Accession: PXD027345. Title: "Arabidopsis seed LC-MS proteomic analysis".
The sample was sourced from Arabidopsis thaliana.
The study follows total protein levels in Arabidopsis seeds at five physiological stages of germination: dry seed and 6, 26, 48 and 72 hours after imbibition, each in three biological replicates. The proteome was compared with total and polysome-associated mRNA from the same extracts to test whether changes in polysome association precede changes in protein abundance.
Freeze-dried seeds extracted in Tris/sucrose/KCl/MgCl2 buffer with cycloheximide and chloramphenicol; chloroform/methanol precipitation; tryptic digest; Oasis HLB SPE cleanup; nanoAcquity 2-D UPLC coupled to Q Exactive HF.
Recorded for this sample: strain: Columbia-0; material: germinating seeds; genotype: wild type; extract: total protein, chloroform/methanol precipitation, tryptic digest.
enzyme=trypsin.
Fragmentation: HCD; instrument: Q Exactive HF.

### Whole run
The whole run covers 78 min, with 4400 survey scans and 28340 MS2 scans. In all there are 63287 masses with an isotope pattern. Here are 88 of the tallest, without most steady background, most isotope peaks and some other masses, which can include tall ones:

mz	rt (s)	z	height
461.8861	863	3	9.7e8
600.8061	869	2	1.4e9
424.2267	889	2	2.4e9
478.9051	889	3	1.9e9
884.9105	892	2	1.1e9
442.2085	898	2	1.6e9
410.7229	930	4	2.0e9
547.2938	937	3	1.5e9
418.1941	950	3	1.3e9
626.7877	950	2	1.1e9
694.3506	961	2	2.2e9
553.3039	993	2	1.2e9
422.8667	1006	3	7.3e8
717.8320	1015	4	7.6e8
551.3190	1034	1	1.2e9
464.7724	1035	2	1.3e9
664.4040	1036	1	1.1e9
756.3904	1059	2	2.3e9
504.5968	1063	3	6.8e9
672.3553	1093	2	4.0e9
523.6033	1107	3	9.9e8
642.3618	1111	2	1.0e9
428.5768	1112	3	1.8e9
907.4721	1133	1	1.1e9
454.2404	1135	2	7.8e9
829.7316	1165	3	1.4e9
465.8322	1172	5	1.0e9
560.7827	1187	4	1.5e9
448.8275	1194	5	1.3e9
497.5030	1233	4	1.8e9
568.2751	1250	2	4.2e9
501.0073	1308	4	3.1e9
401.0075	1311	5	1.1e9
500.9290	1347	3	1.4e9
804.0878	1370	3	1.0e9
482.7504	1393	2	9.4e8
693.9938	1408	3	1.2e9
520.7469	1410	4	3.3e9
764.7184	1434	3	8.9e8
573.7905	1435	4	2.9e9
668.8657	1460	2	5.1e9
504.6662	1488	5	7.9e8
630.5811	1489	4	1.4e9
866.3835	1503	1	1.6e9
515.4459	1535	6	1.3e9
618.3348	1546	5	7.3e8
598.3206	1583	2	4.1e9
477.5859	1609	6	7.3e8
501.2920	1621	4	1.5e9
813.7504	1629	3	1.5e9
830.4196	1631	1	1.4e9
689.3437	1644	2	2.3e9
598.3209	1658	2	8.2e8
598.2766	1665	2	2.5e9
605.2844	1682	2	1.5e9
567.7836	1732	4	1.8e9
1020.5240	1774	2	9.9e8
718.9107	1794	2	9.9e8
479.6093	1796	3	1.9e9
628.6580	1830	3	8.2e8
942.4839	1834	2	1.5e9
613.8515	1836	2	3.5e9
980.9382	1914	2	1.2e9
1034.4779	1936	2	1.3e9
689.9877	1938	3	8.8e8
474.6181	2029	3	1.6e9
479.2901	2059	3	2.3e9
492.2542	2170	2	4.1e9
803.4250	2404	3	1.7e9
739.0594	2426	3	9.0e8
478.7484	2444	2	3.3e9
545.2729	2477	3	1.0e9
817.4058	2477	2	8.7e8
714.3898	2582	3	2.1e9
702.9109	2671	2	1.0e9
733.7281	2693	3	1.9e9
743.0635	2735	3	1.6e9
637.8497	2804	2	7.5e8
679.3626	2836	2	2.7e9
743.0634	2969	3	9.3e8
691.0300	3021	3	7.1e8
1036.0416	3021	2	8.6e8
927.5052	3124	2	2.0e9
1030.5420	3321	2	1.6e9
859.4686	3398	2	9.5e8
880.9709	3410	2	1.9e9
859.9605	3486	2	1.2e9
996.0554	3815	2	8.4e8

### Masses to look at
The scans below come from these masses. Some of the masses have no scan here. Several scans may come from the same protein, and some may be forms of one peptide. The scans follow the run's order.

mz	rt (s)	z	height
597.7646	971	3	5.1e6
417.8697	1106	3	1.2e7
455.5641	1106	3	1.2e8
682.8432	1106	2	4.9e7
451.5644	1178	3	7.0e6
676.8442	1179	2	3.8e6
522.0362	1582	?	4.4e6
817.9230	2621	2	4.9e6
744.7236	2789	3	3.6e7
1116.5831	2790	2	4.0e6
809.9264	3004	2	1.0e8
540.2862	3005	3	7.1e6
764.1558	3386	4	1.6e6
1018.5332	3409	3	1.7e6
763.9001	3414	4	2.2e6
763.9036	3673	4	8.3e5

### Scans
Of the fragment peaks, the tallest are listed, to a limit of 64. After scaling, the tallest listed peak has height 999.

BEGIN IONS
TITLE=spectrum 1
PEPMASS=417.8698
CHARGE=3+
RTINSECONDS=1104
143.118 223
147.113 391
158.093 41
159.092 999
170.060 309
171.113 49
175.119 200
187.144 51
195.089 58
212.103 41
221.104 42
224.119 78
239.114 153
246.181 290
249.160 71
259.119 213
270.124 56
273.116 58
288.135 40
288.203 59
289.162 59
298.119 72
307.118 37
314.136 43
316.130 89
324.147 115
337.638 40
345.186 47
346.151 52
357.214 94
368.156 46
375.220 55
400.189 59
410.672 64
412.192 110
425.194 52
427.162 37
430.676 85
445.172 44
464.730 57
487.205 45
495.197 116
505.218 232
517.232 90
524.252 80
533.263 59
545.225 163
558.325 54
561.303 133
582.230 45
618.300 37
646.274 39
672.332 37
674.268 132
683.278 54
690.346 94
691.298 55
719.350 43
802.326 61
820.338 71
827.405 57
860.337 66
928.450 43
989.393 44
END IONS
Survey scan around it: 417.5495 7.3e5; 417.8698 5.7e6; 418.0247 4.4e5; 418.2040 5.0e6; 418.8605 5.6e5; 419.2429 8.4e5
Fragment annotation:
147.113 → y_1
246.181 → y_2
375.220 → y_3
561.303 → y_4
690.346 → y_5
827.405 → y_6
928.450 → y_7
464.730 → y_7++
533.263 → y_8++
324.147 → b_2
425.194 → b_3
691.298 → b_5
346.151 → b_5++
357.214 → y_3-H2O
672.332 → y_5-H2O
524.252 → y_8-H2O++
412.192 → precursor-NH3+++
221.104 → HT-H2O internal
239.114 → HT internal
288.135 → EW-CO internal
298.119 → EW-H2O internal
316.130 → EW internal
368.156 → THE internal
427.162 → EWE-H2O internal
445.172 → EWE internal
505.218 → HTHE internal
582.230 → HEWE internal
159.092 → imm(W)
Hits:
  WHTHEWEVK - 99%

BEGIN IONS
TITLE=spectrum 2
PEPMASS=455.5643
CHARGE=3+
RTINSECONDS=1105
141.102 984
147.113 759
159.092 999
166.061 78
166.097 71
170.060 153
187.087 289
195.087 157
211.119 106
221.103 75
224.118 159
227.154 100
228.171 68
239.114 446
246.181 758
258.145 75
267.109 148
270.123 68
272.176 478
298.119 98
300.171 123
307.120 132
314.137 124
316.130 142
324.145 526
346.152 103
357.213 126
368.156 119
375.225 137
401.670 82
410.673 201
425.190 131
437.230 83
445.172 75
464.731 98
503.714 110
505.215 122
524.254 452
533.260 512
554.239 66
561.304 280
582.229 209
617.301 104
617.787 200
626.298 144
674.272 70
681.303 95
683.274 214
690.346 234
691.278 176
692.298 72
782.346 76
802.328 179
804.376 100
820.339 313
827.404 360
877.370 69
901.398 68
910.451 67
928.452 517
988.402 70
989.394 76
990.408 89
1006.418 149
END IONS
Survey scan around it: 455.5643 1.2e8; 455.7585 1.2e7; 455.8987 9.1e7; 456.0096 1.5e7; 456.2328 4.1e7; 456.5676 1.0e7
Against scan 1, the neutral mass is about 113.08 Da heavier. The two peak together, so the shorter may have broken off the longer in the ion source. Recurring here: that scan's y_2, y_3, y_4, y_5, y_6, y_7, y_7++ and y_8++. Shifted by that mass: that scan's b_2 to 437.230 (b_3 here), b_5 to 804.376 (b_6 here).
Fragment annotation:
147.113 → y_1
246.181 → y_2
375.225 → y_3
561.304 → y_4
690.346 → y_5
827.404 → y_6
928.452 → y_7
464.731 → y_7++
533.260 → y_8++
626.298 → y_9++
300.171 → b_2
437.230 → b_3
804.376 → b_6
228.171 → y_2-H2O
357.213 → y_3-H2O
910.451 → y_7-H2O
524.254 → y_8-H2O++
617.787 → y_9-NH3++
272.176 → a_2
211.119 → HT-CO internal
221.103 → HT-H2O internal
239.114 → HT internal
267.109 → HE internal
298.119 → EW-H2O internal
316.130 → EW internal
324.145 → WH internal
368.156 → THE internal
425.190 → WHT internal
445.172 → EWE internal
505.215 → HTHE internal
554.239 → THEW internal
582.229 → HEWE internal
159.092 → imm(W)
Hits:
  LWHTHEWEVK - 99%

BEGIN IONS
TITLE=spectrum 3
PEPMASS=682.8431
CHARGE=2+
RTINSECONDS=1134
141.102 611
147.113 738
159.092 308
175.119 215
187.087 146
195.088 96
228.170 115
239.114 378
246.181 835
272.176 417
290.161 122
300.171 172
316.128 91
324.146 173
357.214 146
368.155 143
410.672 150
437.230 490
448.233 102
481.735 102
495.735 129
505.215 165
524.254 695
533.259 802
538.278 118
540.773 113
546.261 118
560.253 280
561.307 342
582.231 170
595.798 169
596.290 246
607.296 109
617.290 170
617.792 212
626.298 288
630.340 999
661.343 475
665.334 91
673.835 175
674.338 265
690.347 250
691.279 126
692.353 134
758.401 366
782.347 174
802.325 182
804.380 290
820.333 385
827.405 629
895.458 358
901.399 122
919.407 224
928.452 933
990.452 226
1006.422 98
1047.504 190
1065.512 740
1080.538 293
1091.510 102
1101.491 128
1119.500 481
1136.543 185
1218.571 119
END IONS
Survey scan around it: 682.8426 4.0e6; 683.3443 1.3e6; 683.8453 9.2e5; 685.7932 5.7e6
Same neutral mass as scan 2, in a different charge state and at about the same time. Shared peaks include scan 2's y_1, y_2, y_4, y_5, y_6, y_7, y_8++ and y_9++.
Fragment annotation:
147.113 → y_1
246.181 → y_2
561.307 → y_4
690.347 → y_5
827.405 → y_6
928.452 → y_7
1065.512 → y_8
533.259 → y_8++
626.298 → y_9++
300.171 → b_2
437.230 → b_3
538.278 → b_4
804.380 → b_6
990.452 → b_7
495.735 → b_7++
1119.500 → b_8
560.253 → b_8++
1218.571 → b_9
228.170 → y_2-H2O
357.214 → y_3-H2O
1047.504 → y_8-H2O
524.254 → y_8-H2O++
617.290 → y_9-H2O++
617.792 → y_9-NH3++
1101.491 → b_8-H2O
272.176 → a_2
1091.510 → a_8
673.835 → precursor-H2O++
239.114 → HT internal
316.128 → EW internal
324.146 → WH internal
368.155 → THE internal
505.215 → HTHE internal
582.231 → HEWE internal
159.092 → imm(W)
674.338 → precursor-H2O++ iso1
Hits:
  LWHTHEWEVK - 99%

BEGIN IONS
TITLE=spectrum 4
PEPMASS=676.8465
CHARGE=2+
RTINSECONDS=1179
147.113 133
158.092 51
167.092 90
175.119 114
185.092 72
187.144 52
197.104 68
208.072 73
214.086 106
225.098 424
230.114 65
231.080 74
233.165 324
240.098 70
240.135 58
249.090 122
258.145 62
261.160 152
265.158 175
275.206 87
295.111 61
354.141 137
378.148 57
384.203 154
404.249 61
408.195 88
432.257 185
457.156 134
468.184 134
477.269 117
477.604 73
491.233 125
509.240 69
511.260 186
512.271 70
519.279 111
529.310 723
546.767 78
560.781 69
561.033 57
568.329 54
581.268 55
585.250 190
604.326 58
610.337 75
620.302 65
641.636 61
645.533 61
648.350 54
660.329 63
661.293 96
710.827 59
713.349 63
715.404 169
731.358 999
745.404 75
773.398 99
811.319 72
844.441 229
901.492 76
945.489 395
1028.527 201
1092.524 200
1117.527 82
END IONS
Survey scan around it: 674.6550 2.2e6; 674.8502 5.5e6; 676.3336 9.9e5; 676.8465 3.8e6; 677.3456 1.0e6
Fragment annotation:
147.113 → y_1
275.206 → y_2
404.249 → y_3
519.279 → y_4
731.358 → y_6
844.441 → y_7
945.489 → y_8
1092.524 → y_9
546.767 → y_9++
620.302 → y_10++
261.160 → b_2
408.195 → b_3
509.240 → b_4
713.349 → y_6-H2O
1028.527 → y_9-CH4SO
491.233 → b_4-H2O
233.165 → a_2
457.156 → PDDE internal
585.250 → PDDEK internal
Hits:
  LFM[Oxidation]TLPDDEKK - 99%

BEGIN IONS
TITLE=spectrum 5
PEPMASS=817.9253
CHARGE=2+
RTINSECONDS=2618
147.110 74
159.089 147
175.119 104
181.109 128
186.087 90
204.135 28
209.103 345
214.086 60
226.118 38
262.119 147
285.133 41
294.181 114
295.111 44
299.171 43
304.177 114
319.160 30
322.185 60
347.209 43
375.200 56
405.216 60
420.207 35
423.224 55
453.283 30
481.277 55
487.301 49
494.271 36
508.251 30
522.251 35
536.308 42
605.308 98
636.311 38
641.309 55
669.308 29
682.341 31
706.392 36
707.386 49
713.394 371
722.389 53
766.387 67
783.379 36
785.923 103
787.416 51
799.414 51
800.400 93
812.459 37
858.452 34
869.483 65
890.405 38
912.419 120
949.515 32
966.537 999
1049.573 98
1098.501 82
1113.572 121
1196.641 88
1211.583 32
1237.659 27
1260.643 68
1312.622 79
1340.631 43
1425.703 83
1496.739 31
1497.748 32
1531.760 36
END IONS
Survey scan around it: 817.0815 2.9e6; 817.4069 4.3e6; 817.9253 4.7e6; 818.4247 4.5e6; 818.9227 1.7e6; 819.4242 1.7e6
Fragment annotation:
175.119 → y_1
487.301 → y_4
713.394 → y_6
812.459 → y_7
869.483 → y_8
966.537 → y_9
1113.572 → y_10
1260.643 → y_11
262.119 → b_3
375.200 → b_4
669.308 → b_6
949.515 → y_9-NH3
1049.573 → y_10-CH4SO
1196.641 → y_11-CH4SO
605.308 → b_6-CH4SO
858.452 → b_9-CH4SO
347.209 → a_4
641.309 → a_6
785.923 → precursor-CH4SO++
Hits:
  GGFLFM[Oxidation]PGVPEAIQR - 99%

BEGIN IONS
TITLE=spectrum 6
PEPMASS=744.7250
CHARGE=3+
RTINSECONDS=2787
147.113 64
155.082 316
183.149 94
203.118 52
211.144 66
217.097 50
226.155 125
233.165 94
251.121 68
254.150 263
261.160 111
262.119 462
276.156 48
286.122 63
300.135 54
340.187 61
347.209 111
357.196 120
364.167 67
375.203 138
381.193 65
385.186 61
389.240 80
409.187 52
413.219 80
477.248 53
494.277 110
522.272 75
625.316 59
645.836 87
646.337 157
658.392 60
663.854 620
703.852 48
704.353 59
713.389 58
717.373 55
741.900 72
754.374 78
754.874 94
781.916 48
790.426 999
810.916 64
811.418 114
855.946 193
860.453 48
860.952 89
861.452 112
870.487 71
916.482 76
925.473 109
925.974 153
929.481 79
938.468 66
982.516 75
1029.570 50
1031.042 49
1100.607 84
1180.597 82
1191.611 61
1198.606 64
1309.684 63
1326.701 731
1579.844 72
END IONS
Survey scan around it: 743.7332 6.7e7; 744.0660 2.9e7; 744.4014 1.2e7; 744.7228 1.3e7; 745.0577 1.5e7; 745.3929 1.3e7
Fragment annotation:
147.113 → y_1
276.156 → y_2
389.240 → y_3
916.482 → y_7
1029.570 → y_8
1100.607 → y_9
1326.701 → y_11
663.854 → y_11++
713.389 → y_12++
741.900 → y_13++
1579.844 → y_14
790.426 → y_14++
855.946 → y_15++
929.481 → y_16++
262.119 → b_3
375.203 → b_4
522.272 → b_5
1309.684 → y_11-NH3
781.916 → y_14-NH3++
357.196 → b_4-H2O
347.209 → a_4
494.277 → a_5
155.082 → PG internal
233.165 → FL-CO internal
254.150 → PGV internal
261.160 → FL internal
286.122 → MPG internal
Hits:
  GGFLFMPGVPEAIQRQDLEK - 99%

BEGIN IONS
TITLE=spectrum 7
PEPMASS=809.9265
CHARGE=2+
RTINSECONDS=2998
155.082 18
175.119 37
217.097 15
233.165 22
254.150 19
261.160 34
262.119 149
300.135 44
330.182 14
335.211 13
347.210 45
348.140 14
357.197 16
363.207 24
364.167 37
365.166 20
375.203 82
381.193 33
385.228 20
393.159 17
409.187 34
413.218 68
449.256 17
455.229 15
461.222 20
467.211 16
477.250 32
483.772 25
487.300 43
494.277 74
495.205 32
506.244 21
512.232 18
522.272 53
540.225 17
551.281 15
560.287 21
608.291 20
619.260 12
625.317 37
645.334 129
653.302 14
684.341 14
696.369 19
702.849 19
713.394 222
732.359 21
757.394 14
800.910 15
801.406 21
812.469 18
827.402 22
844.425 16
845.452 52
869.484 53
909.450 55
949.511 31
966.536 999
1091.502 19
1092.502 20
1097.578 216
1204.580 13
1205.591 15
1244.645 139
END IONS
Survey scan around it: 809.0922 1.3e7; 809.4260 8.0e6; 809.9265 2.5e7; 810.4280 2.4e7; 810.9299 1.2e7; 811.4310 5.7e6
Against scan 5, the neutral mass is about 16.00 Da lighter. Recurring here: scan 5's b_3, b_4, y_1, y_4, y_6, y_7, y_8 and y_9. Shifted by that mass: that scan's y_10 to 1097.578, y_11 to 1244.645.
Fragment annotation:
175.119 → y_1
487.300 → y_4
713.394 → y_6
812.469 → y_7
869.484 → y_8
966.536 → y_9
483.772 → y_9++
1097.578 → y_10
1244.645 → y_11
262.119 → b_3
375.203 → b_4
522.272 → b_5
696.369 → y_6-NH3
949.511 → y_9-NH3
732.359 → b_7-H2O
347.210 → a_4
494.277 → a_5
801.406 → precursor-NH3++
155.082 → PG internal
233.165 → FL-CO internal
254.150 → PGV internal
261.160 → FL internal
551.281 → PGVPEA internal
Hits:
  GGFLFMPGVPEAIQR - 99%

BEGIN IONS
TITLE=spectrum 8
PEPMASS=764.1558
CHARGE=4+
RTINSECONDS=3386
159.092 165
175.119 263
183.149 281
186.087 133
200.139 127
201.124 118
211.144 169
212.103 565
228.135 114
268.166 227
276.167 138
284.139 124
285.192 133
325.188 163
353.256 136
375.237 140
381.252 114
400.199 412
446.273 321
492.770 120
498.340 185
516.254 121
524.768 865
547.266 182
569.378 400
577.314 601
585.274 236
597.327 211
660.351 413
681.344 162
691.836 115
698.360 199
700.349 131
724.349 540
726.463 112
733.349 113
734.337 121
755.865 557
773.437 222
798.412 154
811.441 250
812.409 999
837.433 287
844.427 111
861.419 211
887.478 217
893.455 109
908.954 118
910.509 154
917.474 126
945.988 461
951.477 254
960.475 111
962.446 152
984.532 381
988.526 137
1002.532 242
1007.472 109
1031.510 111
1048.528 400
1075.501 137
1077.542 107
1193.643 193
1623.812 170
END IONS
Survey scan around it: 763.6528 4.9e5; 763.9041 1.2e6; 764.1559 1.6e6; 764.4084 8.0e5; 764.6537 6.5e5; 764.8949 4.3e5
Fragment annotation:
175.119 → y_1
276.167 → y_2
375.237 → y_3
446.273 → y_4
577.314 → y_5
724.349 → y_6
837.433 → y_7
951.477 → y_8
1048.528 → y_9
524.768 → y_9++
400.199 → b_3
547.266 → b_4
733.349 → b_5
960.475 → b_7
1075.501 → b_8
691.836 → b_11++
755.865 → b_12++
1623.812 → b_13
812.409 → b_13++
917.474 → b_15++
945.988 → b_16++
1002.532 → b_17++
660.351 → y_6-CH4SO
773.437 → y_7-CH4SO
887.478 → y_8-CH4SO
984.532 → y_9-CH4SO
1031.510 → y_9-NH3
492.770 → y_9-CH4SO++
516.254 → y_9-NH3++
183.149 → LP-CO internal
200.139 → QV-CO internal
201.124 → VT internal
211.144 → LP internal
212.103 → PN internal
228.135 → QV internal
268.166 → PIG internal
325.188 → LPN internal
381.252 → LPIG internal
159.092 → imm(W)
Hits:
  VYHFWQVDLGHQLPIGLPNIM[Oxidation]MAVTR as its M+2 isotope - 95%

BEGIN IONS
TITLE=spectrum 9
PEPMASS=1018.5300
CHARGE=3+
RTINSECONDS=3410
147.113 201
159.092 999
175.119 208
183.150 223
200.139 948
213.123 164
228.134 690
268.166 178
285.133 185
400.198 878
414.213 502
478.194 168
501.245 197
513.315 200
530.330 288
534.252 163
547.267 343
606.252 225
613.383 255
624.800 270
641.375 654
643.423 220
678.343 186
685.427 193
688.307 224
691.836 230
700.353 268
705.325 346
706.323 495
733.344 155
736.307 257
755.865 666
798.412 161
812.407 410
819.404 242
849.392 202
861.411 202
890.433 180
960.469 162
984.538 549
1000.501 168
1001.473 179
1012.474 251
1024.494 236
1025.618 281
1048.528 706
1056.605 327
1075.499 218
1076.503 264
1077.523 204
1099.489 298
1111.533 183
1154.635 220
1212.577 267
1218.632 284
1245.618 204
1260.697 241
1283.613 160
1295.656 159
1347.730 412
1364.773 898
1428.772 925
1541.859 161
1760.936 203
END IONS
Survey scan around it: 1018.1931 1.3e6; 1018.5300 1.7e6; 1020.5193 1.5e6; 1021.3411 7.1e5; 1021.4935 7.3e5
Fragment annotation:
175.119 → y_1
1048.528 → y_9
1218.632 → y_11
1428.772 → y_13
1541.859 → y_14
400.198 → b_3
547.267 → b_4
733.344 → b_5
861.411 → b_6
960.469 → b_7
1075.499 → b_8
691.836 → b_11++
755.865 → b_12++
812.407 → b_13++
1154.635 → y_11-CH4SO
1364.773 → y_13-CH4SO
268.166 → PIG internal
414.213 → WQV internal
159.092 → imm(W)
1076.503 → b_8 iso1
Hits:
  VYHFWQVDLGHQLPIGLPNIM[Oxidation]MAVTR as its M+2 isotope - 50%
  VYHFWQVDLGHQLPIGLPNIMM[Oxidation]AVTR as its M+2 isotope - 45%
The fragments leave the site open.

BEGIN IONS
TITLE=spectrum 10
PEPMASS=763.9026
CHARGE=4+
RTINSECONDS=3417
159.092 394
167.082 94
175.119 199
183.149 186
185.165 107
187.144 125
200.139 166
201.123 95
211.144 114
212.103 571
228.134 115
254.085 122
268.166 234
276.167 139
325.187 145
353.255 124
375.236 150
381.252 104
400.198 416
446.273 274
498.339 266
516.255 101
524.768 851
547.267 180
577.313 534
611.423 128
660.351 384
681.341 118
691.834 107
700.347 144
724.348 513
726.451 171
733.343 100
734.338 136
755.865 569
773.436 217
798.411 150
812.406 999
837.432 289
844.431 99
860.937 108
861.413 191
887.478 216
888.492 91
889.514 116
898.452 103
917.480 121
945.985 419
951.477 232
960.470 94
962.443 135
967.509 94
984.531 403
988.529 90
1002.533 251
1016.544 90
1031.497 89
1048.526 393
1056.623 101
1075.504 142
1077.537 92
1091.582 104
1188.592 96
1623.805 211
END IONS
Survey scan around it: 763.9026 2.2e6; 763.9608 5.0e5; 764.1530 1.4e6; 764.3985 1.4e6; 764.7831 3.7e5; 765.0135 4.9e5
Fragment annotation:
175.119 → y_1
276.167 → y_2
375.236 → y_3
446.273 → y_4
577.313 → y_5
724.348 → y_6
837.432 → y_7
951.477 → y_8
1048.526 → y_9
524.768 → y_9++
400.198 → b_3
547.267 → b_4
733.343 → b_5
861.413 → b_6
960.470 → b_7
1075.504 → b_8
1188.592 → b_9
691.834 → b_11++
755.865 → b_12++
1623.805 → b_13
812.406 → b_13++
860.937 → b_14++
917.480 → b_15++
945.985 → b_16++
1002.533 → b_17++
660.351 → y_6-CH4SO
773.436 → y_7-CH4SO
887.478 → y_8-CH4SO
984.531 → y_9-CH4SO
1031.497 → y_9-NH3
516.255 → y_9-NH3++
183.149 → LP-CO internal
200.139 → QV-CO internal
201.123 → VT internal
211.144 → LP internal
212.103 → PN internal
228.134 → QV internal
268.166 → PIG internal
325.187 → LPN internal
381.252 → LPIG internal
159.092 → imm(W)
Hits:
  VYHFWQVDLGHQLPIGLPNIM[Oxidation]MAVTR as its M+1 isotope - 95%

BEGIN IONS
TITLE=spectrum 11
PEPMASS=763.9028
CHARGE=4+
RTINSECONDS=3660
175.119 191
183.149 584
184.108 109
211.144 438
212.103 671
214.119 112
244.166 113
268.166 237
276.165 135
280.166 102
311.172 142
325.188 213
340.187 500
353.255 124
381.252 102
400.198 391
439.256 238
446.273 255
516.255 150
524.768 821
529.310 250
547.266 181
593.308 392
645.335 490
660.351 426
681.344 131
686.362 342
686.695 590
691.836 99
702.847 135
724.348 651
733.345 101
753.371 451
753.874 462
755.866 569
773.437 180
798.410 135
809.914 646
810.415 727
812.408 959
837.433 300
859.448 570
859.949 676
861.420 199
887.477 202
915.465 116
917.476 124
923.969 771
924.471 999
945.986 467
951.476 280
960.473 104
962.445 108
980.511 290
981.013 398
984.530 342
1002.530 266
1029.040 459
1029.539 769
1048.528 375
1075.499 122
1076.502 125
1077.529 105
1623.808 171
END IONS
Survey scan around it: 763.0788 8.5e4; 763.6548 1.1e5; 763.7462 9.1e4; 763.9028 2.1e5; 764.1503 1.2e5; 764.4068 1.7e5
Fragment annotation:
175.119 → y_1
276.165 → y_2
446.273 → y_4
593.308 → y_5
724.348 → y_6
837.433 → y_7
951.476 → y_8
1048.528 → y_9
524.768 → y_9++
400.198 → b_3
547.266 → b_4
733.345 → b_5
960.473 → b_7
1075.499 → b_8
691.836 → b_11++
755.866 → b_12++
1623.808 → b_13
812.408 → b_13++
917.476 → b_15++
945.986 → b_16++
1002.530 → b_17++
529.310 → y_5-CH4SO
660.351 → y_6-CH4SO
773.437 → y_7-CH4SO
887.477 → y_8-CH4SO
984.530 → y_9-CH4SO
516.255 → y_9-NH3++
268.166 → PIG internal
325.188 → LPN internal
381.252 → LPIG internal
1076.502 → b_8 iso1
Hits:
  VYHFWQVDLGHQLPIGLPNIMM[Oxidation]AVTR as its M+1 isotope - 95%

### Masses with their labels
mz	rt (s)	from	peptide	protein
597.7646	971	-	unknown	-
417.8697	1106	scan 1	WHTHEWEVK	OBAP1A
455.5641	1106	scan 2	LWHTHEWEVK	OBAP1A
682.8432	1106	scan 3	LWHTHEWEVK	OBAP1A
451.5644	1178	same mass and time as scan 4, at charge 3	LFM[Oxidation]TLPDDEKK	OBAP1A
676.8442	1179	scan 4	LFM[Oxidation]TLPDDEKK	OBAP1A
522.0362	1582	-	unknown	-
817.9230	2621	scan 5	GGFLFM[Oxidation]PGVPEAIQR	OBAP1A
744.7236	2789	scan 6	GGFLFMPGVPEAIQRQDLEK	OBAP1A
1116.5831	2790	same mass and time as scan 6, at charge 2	GGFLFMPGVPEAIQRQDLEK	OBAP1A
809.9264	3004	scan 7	GGFLFMPGVPEAIQR	OBAP1A
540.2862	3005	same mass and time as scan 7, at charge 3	GGFLFMPGVPEAIQR	OBAP1A
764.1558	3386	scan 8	VYHFWQVDLGHQLPIGLPNIM[Oxidation]MAVTR as its M+2 isotope	OBAP1A
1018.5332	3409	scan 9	VYHFWQVDLGHQLPIGLPNIM[Oxidation]MAVTR as its M+2 isotope (site uncertain)	OBAP1A
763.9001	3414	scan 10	VYHFWQVDLGHQLPIGLPNIM[Oxidation]MAVTR as its M+1 isotope	OBAP1A
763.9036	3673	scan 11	VYHFWQVDLGHQLPIGLPNIMM[Oxidation]AVTR as its M+1 isotope	OBAP1A

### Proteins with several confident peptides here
- Scans 1, 2, 3, 4, 5, 6, 7, 8, 9, 10 and 11: 6 peptides of Oil body-associated protein 1A (OBAP1A, Q9ZVY7). These scans cover residues 100-140 and 148-173 of its 241 residues.